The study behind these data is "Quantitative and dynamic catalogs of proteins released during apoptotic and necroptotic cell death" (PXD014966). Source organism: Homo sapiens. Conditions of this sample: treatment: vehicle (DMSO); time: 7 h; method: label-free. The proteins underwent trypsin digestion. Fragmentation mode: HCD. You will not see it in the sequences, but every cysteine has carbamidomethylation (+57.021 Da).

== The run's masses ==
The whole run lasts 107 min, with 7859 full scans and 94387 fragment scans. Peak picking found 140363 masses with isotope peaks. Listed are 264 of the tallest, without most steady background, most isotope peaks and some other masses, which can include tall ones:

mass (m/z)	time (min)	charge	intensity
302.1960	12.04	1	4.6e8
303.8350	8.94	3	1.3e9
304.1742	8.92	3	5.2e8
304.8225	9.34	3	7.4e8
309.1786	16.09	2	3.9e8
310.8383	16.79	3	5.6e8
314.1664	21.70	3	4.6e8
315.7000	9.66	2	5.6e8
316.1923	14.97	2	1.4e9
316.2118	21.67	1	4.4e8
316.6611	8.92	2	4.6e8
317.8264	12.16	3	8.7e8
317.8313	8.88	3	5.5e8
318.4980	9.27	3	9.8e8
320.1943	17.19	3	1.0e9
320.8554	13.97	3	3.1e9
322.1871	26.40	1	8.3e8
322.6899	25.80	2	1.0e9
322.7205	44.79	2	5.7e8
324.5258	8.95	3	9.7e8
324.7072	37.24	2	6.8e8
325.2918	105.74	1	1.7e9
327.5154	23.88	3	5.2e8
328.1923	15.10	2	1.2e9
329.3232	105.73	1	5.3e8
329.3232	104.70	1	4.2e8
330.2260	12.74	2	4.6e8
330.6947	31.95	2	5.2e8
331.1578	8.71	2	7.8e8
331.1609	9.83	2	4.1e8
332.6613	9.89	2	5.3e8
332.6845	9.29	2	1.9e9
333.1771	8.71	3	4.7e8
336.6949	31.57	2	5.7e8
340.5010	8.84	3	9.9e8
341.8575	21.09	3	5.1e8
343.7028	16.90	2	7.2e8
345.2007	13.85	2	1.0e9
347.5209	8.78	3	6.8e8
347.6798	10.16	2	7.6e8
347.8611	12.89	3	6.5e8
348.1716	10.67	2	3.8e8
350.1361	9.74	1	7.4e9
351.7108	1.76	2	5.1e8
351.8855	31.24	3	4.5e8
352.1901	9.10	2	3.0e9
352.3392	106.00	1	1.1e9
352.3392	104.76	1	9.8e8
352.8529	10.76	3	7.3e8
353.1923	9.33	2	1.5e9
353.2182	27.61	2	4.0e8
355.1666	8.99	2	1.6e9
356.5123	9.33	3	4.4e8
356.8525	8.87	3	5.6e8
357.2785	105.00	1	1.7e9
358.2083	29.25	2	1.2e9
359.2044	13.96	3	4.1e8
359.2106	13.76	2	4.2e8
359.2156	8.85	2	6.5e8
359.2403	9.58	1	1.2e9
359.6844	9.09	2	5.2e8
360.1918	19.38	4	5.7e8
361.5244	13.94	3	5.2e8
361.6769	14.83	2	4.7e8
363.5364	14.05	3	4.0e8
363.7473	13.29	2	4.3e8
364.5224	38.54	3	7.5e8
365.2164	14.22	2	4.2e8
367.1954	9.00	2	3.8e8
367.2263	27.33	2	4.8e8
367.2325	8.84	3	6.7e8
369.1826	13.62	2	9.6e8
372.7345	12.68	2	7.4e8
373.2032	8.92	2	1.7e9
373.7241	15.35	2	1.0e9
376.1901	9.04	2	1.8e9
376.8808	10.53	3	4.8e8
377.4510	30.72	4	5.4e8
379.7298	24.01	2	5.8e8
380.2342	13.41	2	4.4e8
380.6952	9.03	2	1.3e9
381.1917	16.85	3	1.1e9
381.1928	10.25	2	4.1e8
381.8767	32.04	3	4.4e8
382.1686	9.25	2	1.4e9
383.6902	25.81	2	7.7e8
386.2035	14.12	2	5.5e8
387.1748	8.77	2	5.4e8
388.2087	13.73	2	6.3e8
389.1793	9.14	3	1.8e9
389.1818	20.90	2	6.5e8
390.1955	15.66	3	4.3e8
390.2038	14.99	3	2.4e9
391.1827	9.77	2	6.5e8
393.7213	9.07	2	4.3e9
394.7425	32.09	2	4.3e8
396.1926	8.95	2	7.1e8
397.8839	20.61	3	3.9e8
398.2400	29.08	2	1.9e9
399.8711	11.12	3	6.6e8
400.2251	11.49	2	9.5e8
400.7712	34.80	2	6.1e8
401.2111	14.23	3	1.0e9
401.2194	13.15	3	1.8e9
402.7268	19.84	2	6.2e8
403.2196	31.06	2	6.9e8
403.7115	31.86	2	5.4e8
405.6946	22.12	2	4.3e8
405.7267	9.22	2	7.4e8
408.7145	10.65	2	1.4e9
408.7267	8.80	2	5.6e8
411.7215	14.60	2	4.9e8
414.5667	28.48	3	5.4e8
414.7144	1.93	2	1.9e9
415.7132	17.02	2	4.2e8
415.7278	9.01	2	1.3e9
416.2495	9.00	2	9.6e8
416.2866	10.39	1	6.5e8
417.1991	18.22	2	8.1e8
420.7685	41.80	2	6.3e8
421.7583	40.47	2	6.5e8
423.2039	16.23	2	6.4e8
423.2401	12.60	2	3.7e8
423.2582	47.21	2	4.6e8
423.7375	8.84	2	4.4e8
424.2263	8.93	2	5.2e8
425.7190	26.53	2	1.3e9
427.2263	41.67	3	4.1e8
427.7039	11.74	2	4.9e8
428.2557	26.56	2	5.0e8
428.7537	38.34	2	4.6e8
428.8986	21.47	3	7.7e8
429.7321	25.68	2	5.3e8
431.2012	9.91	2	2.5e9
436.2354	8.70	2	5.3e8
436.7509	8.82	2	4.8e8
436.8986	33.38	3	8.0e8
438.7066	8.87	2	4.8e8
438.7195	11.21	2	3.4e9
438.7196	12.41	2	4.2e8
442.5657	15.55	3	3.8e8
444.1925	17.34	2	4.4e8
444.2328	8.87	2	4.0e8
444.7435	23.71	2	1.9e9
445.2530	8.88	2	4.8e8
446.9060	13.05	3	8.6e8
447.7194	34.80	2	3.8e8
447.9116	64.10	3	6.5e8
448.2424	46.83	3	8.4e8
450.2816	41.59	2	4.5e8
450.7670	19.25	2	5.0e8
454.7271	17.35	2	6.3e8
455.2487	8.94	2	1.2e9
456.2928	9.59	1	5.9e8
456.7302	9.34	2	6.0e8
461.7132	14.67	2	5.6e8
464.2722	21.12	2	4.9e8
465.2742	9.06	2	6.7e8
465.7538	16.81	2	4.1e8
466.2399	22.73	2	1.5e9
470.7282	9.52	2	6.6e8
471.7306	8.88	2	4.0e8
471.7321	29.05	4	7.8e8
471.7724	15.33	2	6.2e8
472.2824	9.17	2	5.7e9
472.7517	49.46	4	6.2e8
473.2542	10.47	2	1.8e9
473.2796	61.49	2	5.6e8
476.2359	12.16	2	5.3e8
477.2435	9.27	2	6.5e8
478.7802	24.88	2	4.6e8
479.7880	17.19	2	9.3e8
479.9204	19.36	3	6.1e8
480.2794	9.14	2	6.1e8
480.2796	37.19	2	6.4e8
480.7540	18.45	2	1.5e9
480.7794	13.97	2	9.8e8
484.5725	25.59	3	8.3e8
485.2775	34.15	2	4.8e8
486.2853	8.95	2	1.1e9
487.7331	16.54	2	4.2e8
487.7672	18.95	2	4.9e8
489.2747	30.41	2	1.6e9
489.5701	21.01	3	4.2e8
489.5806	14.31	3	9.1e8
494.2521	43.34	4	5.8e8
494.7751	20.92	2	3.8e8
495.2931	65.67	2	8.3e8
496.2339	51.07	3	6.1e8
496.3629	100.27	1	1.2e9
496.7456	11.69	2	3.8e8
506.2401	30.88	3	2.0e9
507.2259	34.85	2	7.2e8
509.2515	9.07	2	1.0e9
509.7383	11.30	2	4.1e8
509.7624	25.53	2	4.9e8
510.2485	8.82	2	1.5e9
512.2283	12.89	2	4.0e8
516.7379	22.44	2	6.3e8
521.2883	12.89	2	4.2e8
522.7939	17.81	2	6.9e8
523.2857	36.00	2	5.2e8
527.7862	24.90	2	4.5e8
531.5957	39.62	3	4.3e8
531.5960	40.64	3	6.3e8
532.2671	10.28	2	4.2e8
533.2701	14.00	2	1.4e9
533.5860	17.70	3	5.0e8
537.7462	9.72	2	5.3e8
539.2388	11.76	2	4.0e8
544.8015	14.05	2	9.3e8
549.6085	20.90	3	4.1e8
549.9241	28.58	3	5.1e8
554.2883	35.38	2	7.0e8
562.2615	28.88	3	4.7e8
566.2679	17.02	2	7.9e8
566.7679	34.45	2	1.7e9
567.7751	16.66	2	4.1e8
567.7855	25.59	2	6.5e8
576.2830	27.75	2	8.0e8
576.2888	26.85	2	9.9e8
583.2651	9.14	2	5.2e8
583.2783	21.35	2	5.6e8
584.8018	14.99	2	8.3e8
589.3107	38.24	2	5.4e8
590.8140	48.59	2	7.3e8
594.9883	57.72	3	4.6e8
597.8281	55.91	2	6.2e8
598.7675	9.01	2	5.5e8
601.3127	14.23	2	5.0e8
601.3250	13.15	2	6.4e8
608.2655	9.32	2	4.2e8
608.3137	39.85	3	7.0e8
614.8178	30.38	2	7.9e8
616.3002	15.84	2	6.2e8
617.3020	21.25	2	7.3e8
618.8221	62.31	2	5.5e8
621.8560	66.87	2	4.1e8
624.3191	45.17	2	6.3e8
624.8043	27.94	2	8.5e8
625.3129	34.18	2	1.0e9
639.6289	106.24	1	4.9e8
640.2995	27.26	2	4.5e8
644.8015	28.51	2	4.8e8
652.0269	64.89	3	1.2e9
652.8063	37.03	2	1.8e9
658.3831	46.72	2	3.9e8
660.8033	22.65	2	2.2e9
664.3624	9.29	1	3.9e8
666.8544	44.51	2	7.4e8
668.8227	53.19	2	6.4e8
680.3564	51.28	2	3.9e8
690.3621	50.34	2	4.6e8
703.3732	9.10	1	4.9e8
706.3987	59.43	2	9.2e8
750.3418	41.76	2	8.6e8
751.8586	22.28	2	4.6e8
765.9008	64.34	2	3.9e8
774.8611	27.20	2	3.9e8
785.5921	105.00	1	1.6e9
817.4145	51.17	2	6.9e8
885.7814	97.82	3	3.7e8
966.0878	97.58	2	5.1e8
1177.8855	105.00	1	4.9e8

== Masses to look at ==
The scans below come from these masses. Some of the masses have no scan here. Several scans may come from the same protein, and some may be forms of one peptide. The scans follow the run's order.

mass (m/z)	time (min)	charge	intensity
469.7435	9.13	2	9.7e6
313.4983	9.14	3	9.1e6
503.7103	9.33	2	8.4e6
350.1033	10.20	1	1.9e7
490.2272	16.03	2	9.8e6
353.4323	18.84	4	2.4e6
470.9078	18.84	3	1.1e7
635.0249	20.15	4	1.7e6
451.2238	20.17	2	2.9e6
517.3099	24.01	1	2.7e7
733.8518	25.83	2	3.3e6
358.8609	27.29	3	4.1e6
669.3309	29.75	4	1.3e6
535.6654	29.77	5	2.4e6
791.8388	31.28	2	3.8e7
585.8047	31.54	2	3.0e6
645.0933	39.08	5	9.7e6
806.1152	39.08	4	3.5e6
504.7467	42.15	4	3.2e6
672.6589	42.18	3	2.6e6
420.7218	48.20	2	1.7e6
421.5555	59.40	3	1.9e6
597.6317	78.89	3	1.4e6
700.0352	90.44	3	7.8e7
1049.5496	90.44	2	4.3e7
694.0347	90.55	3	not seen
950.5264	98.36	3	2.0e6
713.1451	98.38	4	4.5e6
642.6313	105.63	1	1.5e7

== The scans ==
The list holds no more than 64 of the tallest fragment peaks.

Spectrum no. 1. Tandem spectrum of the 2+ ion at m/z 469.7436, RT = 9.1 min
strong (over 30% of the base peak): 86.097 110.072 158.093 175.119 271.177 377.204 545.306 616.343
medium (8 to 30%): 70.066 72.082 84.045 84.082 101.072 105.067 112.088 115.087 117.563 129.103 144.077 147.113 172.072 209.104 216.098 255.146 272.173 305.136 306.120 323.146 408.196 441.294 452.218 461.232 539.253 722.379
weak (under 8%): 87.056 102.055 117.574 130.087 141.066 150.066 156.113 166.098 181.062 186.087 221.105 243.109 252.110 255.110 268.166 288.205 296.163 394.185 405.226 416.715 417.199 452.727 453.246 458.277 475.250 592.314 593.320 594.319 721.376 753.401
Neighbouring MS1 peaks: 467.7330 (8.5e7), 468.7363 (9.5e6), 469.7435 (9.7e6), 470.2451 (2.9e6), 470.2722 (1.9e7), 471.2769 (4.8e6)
ID: ANHASSVPR
Conf.: 99%
Source protein: Platelet endothelial cell adhesion molecule (PECAM1, P16284)
Fragment ions: 70.066 (Imm-P), 72.082 (Imm-V), 87.056 (Imm-N), 110.072 (Imm-H), 112.088 (Imm-R-NH3), 158.093 (a_2+), 175.119 (y_1+), 186.087 (b_2+), 209.104 (int HA), 252.110 (int NH), 255.146 (y_2-NH3+), 272.173 (y_2+), 305.136 (b_3-H2O+), 306.120 (b_3-NH3+), 323.146 (b_3+), 377.204 (y_7++), 394.185 (b_4+), 458.277 (y_4+), 461.232 (p-NH3++), 545.306 (y_5+), 616.343 (y_6+), 753.401 (y_7+)

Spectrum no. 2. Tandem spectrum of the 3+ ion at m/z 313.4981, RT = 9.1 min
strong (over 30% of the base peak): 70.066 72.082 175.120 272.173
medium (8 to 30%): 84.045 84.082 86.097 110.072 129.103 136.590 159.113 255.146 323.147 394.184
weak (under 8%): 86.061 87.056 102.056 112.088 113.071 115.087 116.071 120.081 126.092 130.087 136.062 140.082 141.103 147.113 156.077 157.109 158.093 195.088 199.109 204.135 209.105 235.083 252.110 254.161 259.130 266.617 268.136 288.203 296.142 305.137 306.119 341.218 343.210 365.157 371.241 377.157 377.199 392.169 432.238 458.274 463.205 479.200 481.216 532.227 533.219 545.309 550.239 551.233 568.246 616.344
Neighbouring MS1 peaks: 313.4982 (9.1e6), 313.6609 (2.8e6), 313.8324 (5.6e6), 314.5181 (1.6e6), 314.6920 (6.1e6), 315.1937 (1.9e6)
The same neutral mass as scan 1, at another charge and at about the same time. The peaks in common include scan 1's b_3+, b_4+, y_1+, y_2+, y_4+, y_5+ and y_6+.
ID: ANHASSVPR
Conf.: 99%
Source protein: Platelet endothelial cell adhesion molecule (PECAM1, P16284)
Fragment ions: 70.066 (Imm-P), 72.082 (Imm-V), 87.056 (Imm-N), 110.072 (Imm-H), 112.088 (Imm-R-NH3), 136.590 (y_2++), 157.109 (y_1-H2O+), 158.093 (a_2+), 175.120 (y_1+), 209.105 (int HA), 252.110 (int NH), 254.161 (y_2-H2O+), 255.146 (y_2-NH3+), 272.173 (y_2+), 305.137 (b_3-H2O+), 306.119 (b_3-NH3+), 323.147 (b_3+), 371.241 (y_3+), 377.157 (b_4-NH3+), 394.184 (b_4+), 458.274 (y_4+), 463.205 (b_5-H2O+), 481.216 (b_5+), 545.309 (y_5+), 550.239 (b_6-H2O+), 568.246 (b_6+), 616.344 (y_6+)

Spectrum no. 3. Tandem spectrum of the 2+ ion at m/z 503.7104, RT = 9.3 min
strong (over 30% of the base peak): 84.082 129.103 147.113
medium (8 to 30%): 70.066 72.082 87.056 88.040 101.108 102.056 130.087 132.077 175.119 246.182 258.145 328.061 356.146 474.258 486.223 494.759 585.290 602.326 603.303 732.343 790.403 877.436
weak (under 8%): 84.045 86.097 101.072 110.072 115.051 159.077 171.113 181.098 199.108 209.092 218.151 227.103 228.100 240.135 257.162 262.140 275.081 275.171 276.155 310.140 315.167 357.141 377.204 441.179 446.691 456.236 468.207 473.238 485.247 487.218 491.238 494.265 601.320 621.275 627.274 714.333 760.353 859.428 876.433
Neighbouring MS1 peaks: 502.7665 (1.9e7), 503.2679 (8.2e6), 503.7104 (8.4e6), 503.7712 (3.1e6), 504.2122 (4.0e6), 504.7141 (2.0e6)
ID: NCEEPTEK
Conf.: 99%
Source protein: Peroxiredoxin-6 (PRDX6, P30041)
Fragment ions: 70.066 (Imm-P), 84.045 (Imm-E-H2O), 84.082 (Imm-K-NH3), 87.056 (a_1+), 101.108 (Imm-K), 102.056 (Imm-E), 129.103 (y_1-H2O+), 130.087 (y_1-NH3+), 147.113 (y_1+), 258.145 (y_2-H2O+), 275.081 (b_2+), 276.155 (y_2+), 356.146 (int EEP), 377.204 (y_3+), 446.691 (y_7++), 474.258 (y_4+), 585.290 (y_5-H2O+), 603.303 (y_5+), 714.333 (y_6-H2O+), 732.343 (y_6+)

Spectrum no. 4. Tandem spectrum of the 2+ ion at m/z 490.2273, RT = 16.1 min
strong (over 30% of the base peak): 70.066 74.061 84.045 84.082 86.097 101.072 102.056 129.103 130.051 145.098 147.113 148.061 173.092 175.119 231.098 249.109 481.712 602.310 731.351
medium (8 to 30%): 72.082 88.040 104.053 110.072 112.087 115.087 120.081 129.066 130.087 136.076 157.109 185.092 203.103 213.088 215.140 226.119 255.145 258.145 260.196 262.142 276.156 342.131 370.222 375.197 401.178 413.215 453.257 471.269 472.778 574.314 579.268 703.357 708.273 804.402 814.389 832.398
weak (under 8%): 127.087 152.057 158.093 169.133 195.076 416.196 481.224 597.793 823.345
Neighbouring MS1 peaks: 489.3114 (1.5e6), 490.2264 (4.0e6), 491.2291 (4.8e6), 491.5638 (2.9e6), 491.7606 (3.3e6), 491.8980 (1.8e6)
ID: REDFCPR
Conf.: 90%
Source protein: Nonsense-mediated mRNA decay factor SMG9 (SMG9, Q9H0W8)
Fragment ions: 70.066 (Imm-P), 84.045 (Imm-E-H2O), 88.040 (Imm-D), 102.056 (Imm-E), 112.087 (Imm-R-NH3), 120.081 (Imm-F), 157.109 (y_1-H2O+), 158.093 (y_1-NH3+), 175.119 (y_1+), 255.145 (y_2-NH3+), 401.178 (b_3+), 481.224 (p-H2O++), 481.712 (p-NH3++), 579.268 (y_4+), 708.273 (b_5+), 823.345 (y_6+)

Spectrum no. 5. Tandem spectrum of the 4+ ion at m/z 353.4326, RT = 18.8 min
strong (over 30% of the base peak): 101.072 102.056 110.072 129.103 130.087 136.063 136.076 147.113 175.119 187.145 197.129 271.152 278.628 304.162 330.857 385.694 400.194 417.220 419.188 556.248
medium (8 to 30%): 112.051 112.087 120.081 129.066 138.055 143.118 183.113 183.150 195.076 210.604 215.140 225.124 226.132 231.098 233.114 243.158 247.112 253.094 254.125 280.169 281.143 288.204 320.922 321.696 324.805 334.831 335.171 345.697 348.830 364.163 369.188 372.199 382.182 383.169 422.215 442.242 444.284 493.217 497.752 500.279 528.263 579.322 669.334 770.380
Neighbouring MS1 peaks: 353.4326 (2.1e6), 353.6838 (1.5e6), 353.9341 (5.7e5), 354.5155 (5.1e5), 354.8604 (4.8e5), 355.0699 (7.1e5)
ID: RNEQLTLHDER
Conf.: 99%
Source protein: Protein LTV1 homolog (LTV1, Q96GA3)
Fragment ions: 101.072 (Imm-Q), 102.056 (Imm-E), 110.072 (Imm-H), 112.087 (Imm-R-NH3), 175.119 (y_1+), 187.145 (int LT-CO), 197.129 (int LT-H2O), 215.140 (int LT), 243.158 (a_2+), 253.094 (int HD), 254.125 (b_2-NH3+), 271.152 (b_2+), 278.628 (y_4++), 304.162 (y_2+), 335.171 (y_5++), 372.199 (a_3+), 382.182 (b_3-H2O+), 383.169 (b_3-NH3+), 385.694 (y_6++), 400.194 (b_3+), 419.188 (y_3+), 497.752 (y_8-NH3++), 556.248 (y_4+), 669.334 (y_5+), 770.380 (y_6+)

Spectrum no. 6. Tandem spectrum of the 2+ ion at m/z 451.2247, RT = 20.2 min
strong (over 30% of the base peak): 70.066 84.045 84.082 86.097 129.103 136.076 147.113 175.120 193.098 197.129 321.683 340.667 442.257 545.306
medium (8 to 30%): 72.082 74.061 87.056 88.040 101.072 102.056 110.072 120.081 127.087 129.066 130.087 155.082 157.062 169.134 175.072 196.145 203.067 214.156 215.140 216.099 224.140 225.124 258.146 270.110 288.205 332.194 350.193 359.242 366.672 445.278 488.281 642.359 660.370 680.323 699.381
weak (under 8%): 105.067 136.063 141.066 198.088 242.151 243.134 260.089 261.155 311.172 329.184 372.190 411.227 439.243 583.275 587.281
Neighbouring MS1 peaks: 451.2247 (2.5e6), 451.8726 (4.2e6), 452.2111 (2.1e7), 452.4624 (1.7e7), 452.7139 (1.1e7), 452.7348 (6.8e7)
ID: SDGPGEALR
Conf.: 99%
Source protein: ATP-dependent RNA helicase DDX3X (DDX3X, O00571)
Fragment ions: 70.066 (Imm-P), 84.045 (Imm-E-H2O), 86.097 (Imm-L/I), 88.040 (Imm-D), 102.056 (Imm-E), 175.072 (a_2+), 175.120 (y_1+), 203.067 (b_2+), 260.089 (b_3+), 270.110 (int DGP), 288.205 (y_2+), 321.683 (y_6++), 350.193 (y_7++), 359.242 (y_3+), 488.281 (y_4+), 545.306 (y_5+), 642.359 (y_6+), 699.381 (y_7+)

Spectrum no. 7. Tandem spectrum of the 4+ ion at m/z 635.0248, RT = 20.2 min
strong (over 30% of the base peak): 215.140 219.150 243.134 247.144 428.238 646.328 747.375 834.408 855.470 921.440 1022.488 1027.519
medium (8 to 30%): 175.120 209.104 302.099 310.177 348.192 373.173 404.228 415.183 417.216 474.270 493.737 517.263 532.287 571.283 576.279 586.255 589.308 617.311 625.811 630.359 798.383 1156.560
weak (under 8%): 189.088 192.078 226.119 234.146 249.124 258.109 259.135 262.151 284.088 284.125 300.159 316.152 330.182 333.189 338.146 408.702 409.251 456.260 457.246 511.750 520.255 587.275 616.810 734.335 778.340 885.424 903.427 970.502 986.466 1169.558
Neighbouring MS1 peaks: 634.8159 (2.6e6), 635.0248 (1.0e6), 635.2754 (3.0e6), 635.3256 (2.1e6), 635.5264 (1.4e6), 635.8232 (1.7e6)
ID: AHEVGHNFGSPHDSGTECTPGESK
Conf.: 85%
Runners-up: anything else (15%)
Source protein: Disintegrin and metalloproteinase domain-containing protein 10 (ADAM10, O14672)
Fragment ions: 209.104 (b_2+), 234.146 (y_2+), 259.135 (y_5++), 316.152 (b_6++), 338.146 (b_3+), 373.173 (b_7++), 517.263 (y_5+), 778.340 (y_7+)

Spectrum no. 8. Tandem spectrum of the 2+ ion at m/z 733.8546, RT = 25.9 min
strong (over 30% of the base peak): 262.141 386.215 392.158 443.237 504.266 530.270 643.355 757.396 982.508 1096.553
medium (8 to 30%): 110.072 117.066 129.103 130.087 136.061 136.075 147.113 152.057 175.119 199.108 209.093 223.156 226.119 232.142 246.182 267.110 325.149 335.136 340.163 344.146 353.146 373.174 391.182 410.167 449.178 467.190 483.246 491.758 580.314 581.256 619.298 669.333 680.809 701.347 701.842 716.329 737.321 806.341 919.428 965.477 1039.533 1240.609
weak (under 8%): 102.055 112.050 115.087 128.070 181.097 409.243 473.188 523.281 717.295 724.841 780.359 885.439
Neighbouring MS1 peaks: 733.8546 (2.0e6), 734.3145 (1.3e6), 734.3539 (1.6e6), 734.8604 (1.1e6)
ID: EPGSGGPQNLSGPGGR
Conf.: 99%
Source protein: Nonsense-mediated mRNA decay factor SMG9 (SMG9, Q9H0W8)
Fragment ions: 102.055 (a_1+), 175.119 (y_1+), 199.108 (a_2+), 209.093 (b_2-H2O+), 226.119 (int PQ), 232.142 (y_2+), 340.163 (int PQN), 353.146 (b_4-H2O+), 386.215 (y_4+), 410.167 (b_5-H2O+), 443.237 (y_5+), 467.190 (b_6-H2O+), 483.246 (y_10-NH3++), 491.758 (y_10++), 530.270 (y_6+), 643.355 (y_7+), 669.333 (y_15++), 757.396 (y_8+), 806.341 (b_9-H2O+), 919.428 (b_10-H2O+), 965.477 (y_10-NH3+), 982.508 (y_10+), 1039.533 (y_11+), 1096.553 (y_12+), 1240.609 (y_14+)

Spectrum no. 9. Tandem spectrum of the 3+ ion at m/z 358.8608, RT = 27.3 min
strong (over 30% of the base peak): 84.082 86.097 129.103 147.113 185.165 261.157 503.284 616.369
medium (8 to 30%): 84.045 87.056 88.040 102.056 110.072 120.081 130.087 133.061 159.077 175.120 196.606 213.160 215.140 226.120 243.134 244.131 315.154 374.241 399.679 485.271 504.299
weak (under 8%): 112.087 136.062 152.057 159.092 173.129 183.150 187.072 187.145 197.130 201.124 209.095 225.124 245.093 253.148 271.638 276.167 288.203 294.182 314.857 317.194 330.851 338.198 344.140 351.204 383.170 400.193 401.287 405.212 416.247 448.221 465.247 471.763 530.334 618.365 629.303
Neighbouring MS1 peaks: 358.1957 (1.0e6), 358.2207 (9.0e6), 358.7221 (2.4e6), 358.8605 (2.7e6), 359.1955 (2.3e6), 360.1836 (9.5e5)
ID: DQRPLNGFK
Conf.: 99%
Source protein: MMS19 nucleotide excision repair protein homolog (MMS19, Q96T76)
Fragment ions: 84.045 (Imm-Q-NH3), 84.082 (Imm-K-NH3), 86.097 (Imm-L/I), 87.056 (Imm-N), 88.040 (a_1+), 112.087 (Imm-R-NH3), 120.081 (Imm-F), 129.103 (y_1-H2O+), 130.087 (y_1-NH3+), 147.113 (y_1+), 294.182 (y_2+), 338.198 (y_6++), 351.204 (y_3+), 383.170 (b_3-NH3+), 400.193 (b_3+), 416.247 (y_7++), 448.221 (y_4-NH3+), 465.247 (y_4+), 471.763 (y_8-NH3++)

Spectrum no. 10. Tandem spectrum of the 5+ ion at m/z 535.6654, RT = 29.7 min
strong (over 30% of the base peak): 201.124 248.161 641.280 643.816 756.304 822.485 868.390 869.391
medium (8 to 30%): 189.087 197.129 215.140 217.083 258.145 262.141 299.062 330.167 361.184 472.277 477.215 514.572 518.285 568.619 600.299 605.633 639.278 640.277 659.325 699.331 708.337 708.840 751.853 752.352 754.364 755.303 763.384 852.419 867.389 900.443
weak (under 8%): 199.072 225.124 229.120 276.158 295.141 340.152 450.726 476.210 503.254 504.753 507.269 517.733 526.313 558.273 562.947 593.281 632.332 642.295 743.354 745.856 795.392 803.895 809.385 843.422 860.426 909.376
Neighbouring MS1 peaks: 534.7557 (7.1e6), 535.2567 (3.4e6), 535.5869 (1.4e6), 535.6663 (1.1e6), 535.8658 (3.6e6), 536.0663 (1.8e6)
ID: SLELDTPSQPVNNHHAHSHTPVEK
Conf.: 90%
Source protein: Inhibitor of growth protein 3 (ING3, Q9NXR8)
Fragment ions: 201.124 (b_2+), 258.145 (y_2-H2O+), 276.158 (y_2+), 330.167 (b_3+), 472.277 (y_4+), 503.254 (y_9++), 558.273 (b_5+), 568.619 (y_15+++), 659.325 (b_6+), 699.331 (int PVNNHH), 745.856 (y_13-NH3++), 754.364 (y_13++), 795.392 (y_14-NH3++), 803.895 (y_14++), 843.422 (b_8+), 852.419 (y_15++)

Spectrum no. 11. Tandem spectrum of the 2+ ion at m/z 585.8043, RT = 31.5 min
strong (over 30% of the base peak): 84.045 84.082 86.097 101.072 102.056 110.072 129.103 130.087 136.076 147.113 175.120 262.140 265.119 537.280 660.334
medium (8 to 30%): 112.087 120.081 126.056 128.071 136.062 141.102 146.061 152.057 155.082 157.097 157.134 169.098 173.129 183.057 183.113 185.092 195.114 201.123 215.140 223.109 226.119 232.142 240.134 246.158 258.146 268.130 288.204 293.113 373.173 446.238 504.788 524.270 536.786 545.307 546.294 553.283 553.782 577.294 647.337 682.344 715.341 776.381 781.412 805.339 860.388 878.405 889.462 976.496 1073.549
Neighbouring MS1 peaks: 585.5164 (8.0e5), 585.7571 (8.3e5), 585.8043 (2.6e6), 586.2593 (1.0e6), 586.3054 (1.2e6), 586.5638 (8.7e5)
ID: PPSLETGVQDK
Conf.: 99%
Source protein: Serine/threonine-protein kinase OSR1 (OXSR1, O95747)
Fragment ions: 84.045 (Imm-E-H2O), 84.082 (Imm-K-NH3), 86.097 (Imm-L/I), 101.072 (Imm-Q), 102.056 (Imm-E), 129.103 (y_1-H2O+), 130.087 (y_1-NH3+), 147.113 (y_1+), 195.114 (b_2+), 240.134 (int TGV-H2O), 258.146 (int TGV), 262.140 (y_2+), 373.173 (y_3-NH3+), 524.270 (b_5+), 537.280 (y_10++), 546.294 (y_5+), 577.294 (p-NH3++), 647.337 (y_6+), 682.344 (b_7+), 776.381 (y_7+), 781.412 (b_8+), 889.462 (y_8+), 976.496 (y_9+), 1073.549 (y_10+)

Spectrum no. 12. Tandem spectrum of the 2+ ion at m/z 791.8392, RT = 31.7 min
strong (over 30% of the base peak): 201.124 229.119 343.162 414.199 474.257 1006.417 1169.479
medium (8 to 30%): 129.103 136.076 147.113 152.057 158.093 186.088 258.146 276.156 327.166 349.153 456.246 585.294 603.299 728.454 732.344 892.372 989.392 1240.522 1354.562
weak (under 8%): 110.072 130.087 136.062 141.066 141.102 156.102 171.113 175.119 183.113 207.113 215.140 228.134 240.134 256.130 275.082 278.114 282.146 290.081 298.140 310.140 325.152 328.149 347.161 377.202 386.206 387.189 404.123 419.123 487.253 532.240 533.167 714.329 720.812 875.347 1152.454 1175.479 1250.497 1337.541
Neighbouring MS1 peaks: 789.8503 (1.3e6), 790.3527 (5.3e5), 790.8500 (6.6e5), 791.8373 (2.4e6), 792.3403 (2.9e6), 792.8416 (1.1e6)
Against scan 3, the neutral mass is about 576.26 Da heavier. Recurring here: that scan's y_1+, y_2+, y_3+, y_4+, y_5+ and y_6+.
ID: DINAYNCEEPTEK
Conf.: 99%
Source protein: Peroxiredoxin-6 (PRDX6, P30041)
Fragment ions: 129.103 (y_1-H2O+), 130.087 (y_1-NH3+), 136.076 (Imm-Y), 147.113 (y_1+), 158.093 (int NA-CO), 186.088 (int NA), 201.124 (a_2+), 228.134 (int IN), 229.119 (b_2+), 258.146 (y_2-H2O+), 275.082 (int NC), 276.156 (y_2+), 278.114 (int YN), 290.081 (int CE), 310.140 (int EPT-H2O), 325.152 (b_3-H2O+), 328.149 (int EPT), 343.162 (b_3+), 349.153 (int NAY), 377.202 (y_3+), 386.206 (a_4+), 404.123 (int NCE), 414.199 (b_4+), 419.123 (int CEE), 456.246 (y_4-H2O+), 474.257 (y_4+), 533.167 (int NCEE), 585.294 (y_5-H2O+), 603.299 (y_5+), 714.329 (y_6-H2O+), 732.344 (y_6+), 875.347 (y_7-NH3+), 892.372 (y_7+), 989.392 (y_8-NH3+), 1006.417 (y_8+), 1152.454 (y_9-NH3+), 1169.479 (y_9+), 1240.522 (y_10+), 1337.541 (y_11-NH3+), 1354.562 (y_11+)

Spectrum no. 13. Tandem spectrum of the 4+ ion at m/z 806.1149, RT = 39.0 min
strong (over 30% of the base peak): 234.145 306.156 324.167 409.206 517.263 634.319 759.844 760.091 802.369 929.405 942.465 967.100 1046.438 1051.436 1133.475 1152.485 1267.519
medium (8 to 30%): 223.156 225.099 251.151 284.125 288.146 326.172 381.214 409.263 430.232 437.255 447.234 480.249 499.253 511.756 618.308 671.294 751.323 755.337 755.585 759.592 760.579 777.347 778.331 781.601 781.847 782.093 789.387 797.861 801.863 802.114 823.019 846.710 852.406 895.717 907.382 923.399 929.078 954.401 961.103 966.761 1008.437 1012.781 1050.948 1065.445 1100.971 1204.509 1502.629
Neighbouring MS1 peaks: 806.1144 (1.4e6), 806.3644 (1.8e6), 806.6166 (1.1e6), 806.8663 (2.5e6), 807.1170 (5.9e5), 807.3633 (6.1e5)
Relative to scan 7, the neutral mass is about 684.36 Da heavier. Recurring here: that scan's y_2+, y_5+ and y_7+.
ID: VSHITFAHEVGHNFGSPHDSGTECTPGESK
Conf.: 99%
Source protein: Disintegrin and metalloproteinase domain-containing protein 10 (ADAM10, O14672)
Fragment ions: 234.145 (y_2+), 284.125 (int PGE), 306.156 (b_3-H2O+), 324.167 (b_3+), 437.255 (b_4+), 447.234 (b_8++), 499.253 (y_5-H2O+), 511.756 (b_9++), 517.263 (y_5+), 618.308 (y_6+), 751.323 (y_14++), 759.592 (y_28++++), 759.844 (y_28++++ iso1), 760.091 (y_28++++ iso2), 778.331 (y_7+), 801.863 (p-NH3++++), 802.114 (p-NH3++++ iso1), 802.369 (p-NH3++++ iso2), 852.406 (b_16-NH3++), 907.382 (y_8+), 929.078 (y_26+++), 929.405 (y_26+++ iso1), 966.761 (y_27+++), 967.100 (y_27+++ iso1), 1008.437 (y_9+), 1050.948 (y_20++), 1065.445 (y_10+), 1152.485 (y_11+), 1267.519 (y_12+)

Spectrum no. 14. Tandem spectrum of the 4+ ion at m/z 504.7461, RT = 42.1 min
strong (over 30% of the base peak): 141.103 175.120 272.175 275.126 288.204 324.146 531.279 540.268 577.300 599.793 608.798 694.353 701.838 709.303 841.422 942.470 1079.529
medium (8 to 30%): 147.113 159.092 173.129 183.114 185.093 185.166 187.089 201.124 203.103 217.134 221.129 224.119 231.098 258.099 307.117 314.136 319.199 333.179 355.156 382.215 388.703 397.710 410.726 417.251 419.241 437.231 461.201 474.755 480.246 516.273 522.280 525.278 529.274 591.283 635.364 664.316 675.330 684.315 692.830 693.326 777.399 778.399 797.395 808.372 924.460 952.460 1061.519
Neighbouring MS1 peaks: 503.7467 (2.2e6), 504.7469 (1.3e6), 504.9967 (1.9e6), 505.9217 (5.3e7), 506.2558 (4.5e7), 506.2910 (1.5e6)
ID: DRLHLQGQTM[+15.9949]QDPFGEK
Conf.: 99%
Source protein: Ubiquitin-conjugating enzyme E2 Z (UBE2Z, Q9H832)
Fragment ions: 147.113 (y_1+), 333.179 (y_3+), 382.215 (b_6++), 410.726 (b_7++), 474.755 (b_8++), 480.246 (y_4+), 516.273 (b_9-H2O++), 522.280 (b_4+), 525.278 (b_9++), 577.300 (y_5+), 635.364 (b_5+)

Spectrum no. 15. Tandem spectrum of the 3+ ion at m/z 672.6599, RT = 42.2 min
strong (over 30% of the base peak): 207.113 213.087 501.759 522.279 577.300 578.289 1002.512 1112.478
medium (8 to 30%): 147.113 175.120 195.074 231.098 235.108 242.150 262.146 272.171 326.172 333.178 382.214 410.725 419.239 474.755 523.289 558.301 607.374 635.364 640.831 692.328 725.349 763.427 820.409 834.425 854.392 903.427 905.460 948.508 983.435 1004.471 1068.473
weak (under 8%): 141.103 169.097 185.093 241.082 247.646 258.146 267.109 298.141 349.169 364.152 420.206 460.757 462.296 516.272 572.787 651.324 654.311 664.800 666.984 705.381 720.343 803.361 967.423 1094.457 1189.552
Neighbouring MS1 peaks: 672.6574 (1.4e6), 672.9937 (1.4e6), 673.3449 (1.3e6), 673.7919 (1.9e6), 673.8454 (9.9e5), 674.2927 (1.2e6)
Same neutral mass as scan 14, in a different charge state and at about the same time. The peaks in common include scan 14's b_4+, b_5+, b_6++, b_7++, b_8++, y_1+, y_3+ and y_5+.
ID: DRLHLQGQTM[+15.9949]QDPFGEK
Conf.: 99%
Source protein: Ubiquitin-conjugating enzyme E2 Z (UBE2Z, Q9H832)
Fragment ions: 147.113 (y_1+), 258.146 (y_2-H2O+), 333.178 (y_3+), 382.214 (b_6++), 410.725 (b_7++), 474.755 (b_8++), 516.272 (b_9-H2O++), 522.279 (b_4+), 577.300 (y_5+), 635.364 (b_5+), 651.324 (p-CH4SO+++), 654.311 (b_11-NH3++), 666.984 (p-NH3+++), 692.328 (y_6+), 720.343 (b_12++), 763.427 (b_6+), 803.361 (y_7-NH3+), 903.427 (y_8-CH4SO+), 948.508 (b_8+), 967.423 (y_8+), 1004.471 (y_9-CH4SO+), 1068.473 (y_9+), 1189.552 (y_11-CH4SO+)
Looks chimeric with: ETLPAEQDLTTK (2+), giving 231.098 (b_2+), 462.296 (y_4+), 705.381 (y_6+), 834.425 (y_7+), 905.460 (y_8+), 1002.512 (y_9+)

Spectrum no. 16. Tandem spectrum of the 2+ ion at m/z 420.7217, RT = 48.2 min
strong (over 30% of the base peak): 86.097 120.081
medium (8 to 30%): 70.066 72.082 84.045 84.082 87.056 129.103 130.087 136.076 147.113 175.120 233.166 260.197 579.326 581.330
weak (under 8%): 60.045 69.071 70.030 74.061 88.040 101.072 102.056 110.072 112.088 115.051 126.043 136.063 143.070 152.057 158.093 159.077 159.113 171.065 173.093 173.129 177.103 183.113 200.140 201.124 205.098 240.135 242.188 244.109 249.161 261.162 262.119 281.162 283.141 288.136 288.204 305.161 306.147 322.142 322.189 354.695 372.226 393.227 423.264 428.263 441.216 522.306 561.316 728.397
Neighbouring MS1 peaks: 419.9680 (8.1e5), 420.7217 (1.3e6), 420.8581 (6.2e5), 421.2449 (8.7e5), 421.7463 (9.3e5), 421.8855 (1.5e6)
ID: GGFGTVFR
Conf.: 95%
Source protein: Receptor-interacting serine/threonine-protein kinase 3 (RIPK3, Q9Y572)
Fragment ions: 72.082 (Imm-V), 74.061 (Imm-T), 87.056 (a_2+), 112.088 (Imm-R-NH3), 115.051 (b_2+), 120.081 (Imm-F), 158.093 (y_1-NH3+), 175.120 (y_1+), 244.109 (b_3-H2O+), 262.119 (b_3+), 281.162 (y_5-H2O++), 288.136 (int FGT-H2O), 305.161 (y_2-NH3+), 306.147 (int FGT), 322.189 (y_2+), 354.695 (y_6-H2O++), 522.306 (y_4+), 561.316 (y_5-H2O+), 579.326 (y_5+)

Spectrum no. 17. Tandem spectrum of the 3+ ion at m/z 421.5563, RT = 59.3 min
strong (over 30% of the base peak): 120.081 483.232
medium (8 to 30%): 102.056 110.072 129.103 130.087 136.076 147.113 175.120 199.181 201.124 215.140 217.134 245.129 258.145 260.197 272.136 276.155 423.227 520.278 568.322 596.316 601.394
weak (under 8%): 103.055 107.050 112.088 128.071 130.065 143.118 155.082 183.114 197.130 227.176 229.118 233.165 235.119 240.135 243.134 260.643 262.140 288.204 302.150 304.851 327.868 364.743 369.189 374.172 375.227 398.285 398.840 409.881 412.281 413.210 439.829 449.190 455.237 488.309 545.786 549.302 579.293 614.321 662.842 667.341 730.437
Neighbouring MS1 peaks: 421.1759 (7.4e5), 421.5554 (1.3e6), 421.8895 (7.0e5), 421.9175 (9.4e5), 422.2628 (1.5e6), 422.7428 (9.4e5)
ID: RDPNLFPFEK
Conf.: 99%
Source protein: Large ribosomal subunit protein mL40 (MRPL40, Q9NQ50)
Fragment ions: 102.056 (Imm-E), 112.088 (Imm-R-NH3), 120.081 (Imm-F), 129.103 (y_1-H2O+), 130.087 (y_1-NH3+), 147.113 (y_1+), 217.134 (int FP-CO), 245.129 (int FP), 258.145 (y_2-H2O+), 260.643 (y_4++), 272.136 (b_2+), 276.155 (y_2+), 369.189 (b_3+), 374.172 (int PFE), 423.227 (y_3+), 455.237 (a_4+), 483.232 (b_4+), 520.278 (y_4+), 568.322 (a_5+), 579.293 (b_5-NH3+), 596.316 (b_5+), 667.341 (y_5+)

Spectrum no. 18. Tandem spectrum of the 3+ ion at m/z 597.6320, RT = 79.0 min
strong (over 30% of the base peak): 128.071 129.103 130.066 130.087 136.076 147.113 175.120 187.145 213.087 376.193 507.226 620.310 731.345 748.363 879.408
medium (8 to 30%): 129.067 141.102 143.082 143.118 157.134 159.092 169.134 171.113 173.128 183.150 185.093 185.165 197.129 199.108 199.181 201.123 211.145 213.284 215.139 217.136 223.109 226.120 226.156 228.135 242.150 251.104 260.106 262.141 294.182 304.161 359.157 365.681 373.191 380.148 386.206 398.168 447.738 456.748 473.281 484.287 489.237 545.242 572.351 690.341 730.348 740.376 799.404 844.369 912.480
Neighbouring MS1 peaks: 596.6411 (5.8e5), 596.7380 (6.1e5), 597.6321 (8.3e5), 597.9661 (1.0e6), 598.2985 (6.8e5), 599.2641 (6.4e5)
ID: PKPTPDYLMQLMNDK
Conf.: 99%
Source protein: KH domain-containing RNA-binding protein QKI (QKI, Q96PU8)
Fragment ions: 129.103 (y_1-H2O+), 130.087 (y_1-NH3+), 136.076 (Imm-Y), 147.113 (y_1+), 226.156 (b_2+), 262.141 (y_2+), 359.157 (y_3-NH3+), 365.681 (y_6-H2O++), 373.191 (int LMQ), 447.738 (b_8-H2O++), 456.748 (b_8++), 489.237 (int PDYL), 507.226 (y_4+), 620.310 (y_5+), 730.348 (y_6-H2O+), 731.345 (y_6-NH3+), 748.363 (y_6+), 799.404 (b_7+), 879.408 (y_7+), 912.480 (b_8+)

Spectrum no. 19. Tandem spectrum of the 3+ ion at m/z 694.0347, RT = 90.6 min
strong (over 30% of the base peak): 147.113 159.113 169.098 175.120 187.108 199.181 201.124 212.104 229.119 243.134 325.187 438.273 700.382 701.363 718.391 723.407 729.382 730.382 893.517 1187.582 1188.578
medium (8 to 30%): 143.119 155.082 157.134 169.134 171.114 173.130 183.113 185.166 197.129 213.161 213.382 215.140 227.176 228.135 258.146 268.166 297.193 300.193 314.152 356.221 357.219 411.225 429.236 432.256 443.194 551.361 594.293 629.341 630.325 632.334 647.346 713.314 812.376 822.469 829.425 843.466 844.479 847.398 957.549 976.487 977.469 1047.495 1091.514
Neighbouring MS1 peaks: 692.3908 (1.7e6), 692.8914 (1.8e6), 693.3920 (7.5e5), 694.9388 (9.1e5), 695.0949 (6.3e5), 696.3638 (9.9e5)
ID: no peptide assigned

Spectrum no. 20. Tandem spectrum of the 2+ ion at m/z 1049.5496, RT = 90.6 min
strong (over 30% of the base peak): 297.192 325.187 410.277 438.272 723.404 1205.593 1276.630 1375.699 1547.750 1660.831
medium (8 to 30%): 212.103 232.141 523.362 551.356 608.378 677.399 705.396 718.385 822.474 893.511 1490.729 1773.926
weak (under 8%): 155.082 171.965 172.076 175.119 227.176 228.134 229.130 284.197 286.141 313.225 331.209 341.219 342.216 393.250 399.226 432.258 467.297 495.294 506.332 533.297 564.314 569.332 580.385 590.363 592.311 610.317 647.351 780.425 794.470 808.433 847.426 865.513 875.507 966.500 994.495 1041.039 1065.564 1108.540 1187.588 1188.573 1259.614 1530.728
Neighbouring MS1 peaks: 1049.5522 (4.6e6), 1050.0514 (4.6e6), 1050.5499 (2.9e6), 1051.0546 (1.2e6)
ID: PGGLLLGDVAPNFEANTTVGR
Conf.: 99%
Source protein: Peroxiredoxin-6 (PRDX6, P30041)
Fragment ions: 155.082 (b_2+), 175.119 (y_1+), 212.103 (b_3+), 227.176 (int LL), 228.134 (int GGL), 232.141 (y_2+), 284.197 (int GLL), 286.141 (int LGD), 297.192 (a_4+), 325.187 (b_4+), 331.209 (y_3+), 341.219 (int GGLL), 399.226 (int LLGD), 410.277 (a_5+), 432.258 (y_4+), 438.272 (b_5+), 523.362 (a_6+), 551.356 (b_6+), 580.385 (a_7+), 590.363 (b_7-H2O+), 608.378 (b_7+), 647.351 (y_6+), 705.396 (b_8-H2O+), 718.385 (y_7+), 723.404 (b_8+), 822.474 (b_9+), 847.426 (y_8+), 865.513 (a_10+), 875.507 (b_10-H2O+), 893.511 (b_10+), 994.495 (y_9+), 1041.039 (p-NH3++), 1108.540 (y_10+), 1187.588 (y_11-H2O+), 1188.573 (y_11-NH3+), 1205.593 (y_11+), 1259.614 (y_12-NH3+), 1276.630 (y_12+), 1375.699 (y_13+), 1490.729 (y_14+), 1530.728 (y_15-NH3+), 1547.750 (y_15+), 1660.831 (y_16+), 1773.926 (y_17+)

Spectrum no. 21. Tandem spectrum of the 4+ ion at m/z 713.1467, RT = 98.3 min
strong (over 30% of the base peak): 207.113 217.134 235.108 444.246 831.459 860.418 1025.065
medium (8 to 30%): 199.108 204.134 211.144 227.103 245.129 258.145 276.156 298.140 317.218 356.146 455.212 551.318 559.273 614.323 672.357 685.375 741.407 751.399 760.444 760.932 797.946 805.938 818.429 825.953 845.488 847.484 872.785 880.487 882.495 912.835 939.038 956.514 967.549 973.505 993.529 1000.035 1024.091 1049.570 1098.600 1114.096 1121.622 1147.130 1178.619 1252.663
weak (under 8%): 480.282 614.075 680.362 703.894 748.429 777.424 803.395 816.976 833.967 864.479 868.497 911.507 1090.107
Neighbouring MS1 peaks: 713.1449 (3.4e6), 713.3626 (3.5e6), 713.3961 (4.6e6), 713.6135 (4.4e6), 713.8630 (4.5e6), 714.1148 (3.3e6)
ID: LPFPIIDDRNRELAILLGMLDPAEK
Conf.: 99%
Source protein: Peroxiredoxin-6 (PRDX6, P30041)
Fragment ions: 211.144 (b_2+), 258.145 (y_2-H2O+), 276.156 (y_2+), 298.140 (int PAE), 444.246 (y_4+), 559.273 (y_5+), 672.357 (y_6+), 685.375 (y_18+++), 803.395 (y_7+), 825.953 (b_14++), 831.459 (y_22+++), 860.418 (y_8+), 880.487 (y_23+++), 882.495 (b_15++), 912.835 (y_24+++), 939.038 (b_16++), 973.505 (y_9+), 1024.091 (b_18++), 1049.570 (b_9-H2O+)

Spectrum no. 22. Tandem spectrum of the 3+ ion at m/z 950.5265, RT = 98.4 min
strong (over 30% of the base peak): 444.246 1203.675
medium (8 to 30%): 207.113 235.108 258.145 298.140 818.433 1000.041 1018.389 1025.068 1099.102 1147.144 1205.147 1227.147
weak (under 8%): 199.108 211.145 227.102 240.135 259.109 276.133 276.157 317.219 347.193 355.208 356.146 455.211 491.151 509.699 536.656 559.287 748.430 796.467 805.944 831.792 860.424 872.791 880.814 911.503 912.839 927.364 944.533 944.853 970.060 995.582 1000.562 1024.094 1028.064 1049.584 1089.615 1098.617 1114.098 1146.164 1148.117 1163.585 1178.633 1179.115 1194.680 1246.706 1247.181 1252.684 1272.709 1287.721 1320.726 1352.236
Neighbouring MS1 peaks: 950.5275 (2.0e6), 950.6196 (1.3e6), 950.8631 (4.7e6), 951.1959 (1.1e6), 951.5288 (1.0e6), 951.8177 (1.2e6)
The same neutral mass as scan 21, in a different charge state and at about the same time. Shared peaks include scan 21's b_2+, b_18++, y_2+, y_4+, y_8+ and y_24+++.
ID: LPFPIIDDRNRELAILLGMLDPAEK
Conf.: 90%
Source protein: Peroxiredoxin-6 (PRDX6, P30041)
Fragment ions: 211.145 (b_2+), 258.145 (y_2-H2O+), 276.157 (y_2+), 298.140 (int PAE), 347.193 (y_3+), 444.246 (y_4+), 796.467 (b_7+), 860.424 (y_8+), 911.503 (b_8+), 912.839 (y_24+++), 944.533 (p-H2O+++), 944.853 (p-NH3+++), 970.060 (y_17++), 995.582 (b_17++), 1024.094 (b_18++), 1049.584 (b_9-H2O+), 1089.615 (b_19++), 1146.164 (b_20++), 1194.680 (b_21-H2O++), 1203.675 (b_21++), 1246.706 (y_22++), 1287.721 (b_23++), 1320.726 (b_11-NH3+), 1352.236 (b_24++)

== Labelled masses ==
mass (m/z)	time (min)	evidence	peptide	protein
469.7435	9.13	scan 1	ANHASSVPR	PECAM1
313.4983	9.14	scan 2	ANHASSVPR	PECAM1
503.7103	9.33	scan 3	NCEEPTEK	PRDX6
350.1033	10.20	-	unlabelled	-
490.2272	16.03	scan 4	REDFCPR	SMG9
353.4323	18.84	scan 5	RNEQLTLHDER	LTV1
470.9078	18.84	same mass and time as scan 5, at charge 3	RNEQLTLHDER	LTV1
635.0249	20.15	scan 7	AHEVGHNFGSPHDSGTECTPGESK	ADAM10
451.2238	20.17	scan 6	SDGPGEALR	DDX3X
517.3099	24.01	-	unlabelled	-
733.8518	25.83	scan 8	EPGSGGPQNLSGPGGR	SMG9
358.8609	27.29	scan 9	DQRPLNGFK	MMS19
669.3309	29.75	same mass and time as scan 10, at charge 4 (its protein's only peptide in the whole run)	SLELDTPSQPVNNHHAHSHTPVEK	ING3 (rests on one peptide)
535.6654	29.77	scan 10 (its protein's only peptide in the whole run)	SLELDTPSQPVNNHHAHSHTPVEK	ING3 (rests on one peptide)
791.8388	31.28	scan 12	DINAYNCEEPTEK	PRDX6
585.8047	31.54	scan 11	PPSLETGVQDK	OXSR1
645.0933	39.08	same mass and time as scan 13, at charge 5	VSHITFAHEVGHNFGSPHDSGTECTPGESK	ADAM10
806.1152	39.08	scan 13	VSHITFAHEVGHNFGSPHDSGTECTPGESK	ADAM10
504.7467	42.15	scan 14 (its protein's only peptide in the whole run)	DRLHLQGQTM[+15.9949]QDPFGEK	UBE2Z (rests on one peptide)
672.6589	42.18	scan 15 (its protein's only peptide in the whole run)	DRLHLQGQTM[+15.9949]QDPFGEK	UBE2Z (rests on one peptide)
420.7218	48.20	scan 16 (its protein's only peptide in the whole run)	GGFGTVFR	RIPK3 (rests on one peptide)
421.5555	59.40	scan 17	RDPNLFPFEK	MRPL40
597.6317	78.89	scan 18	PKPTPDYLMQLMNDK	QKI
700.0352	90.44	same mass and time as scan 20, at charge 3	PGGLLLGDVAPNFEANTTVGR	PRDX6
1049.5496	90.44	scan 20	PGGLLLGDVAPNFEANTTVGR	PRDX6
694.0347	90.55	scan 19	unlabelled	-
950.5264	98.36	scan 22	LPFPIIDDRNRELAILLGMLDPAEK	PRDX6
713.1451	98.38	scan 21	LPFPIIDDRNRELAILLGMLDPAEK	PRDX6
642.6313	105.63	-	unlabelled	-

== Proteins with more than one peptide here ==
- Scans 3, 12, 20, 21 and 22: 4 peptides of Peroxiredoxin-6 (PRDX6, P30041). These scans cover residues 2-22 and 85-122 of its 224 residues.
- Scans 4 and 8: 2 peptides of Nonsense-mediated mRNA decay factor SMG9 (SMG9, Q9H0W8). These scans cover residues 22-37 and 376-382 of its 520 residues.
- Scans 7 and 13: 2 peptides of Disintegrin and metalloproteinase domain-containing protein 10 (ADAM10, O14672). These scans cover residues 376-405 of its 748 residues.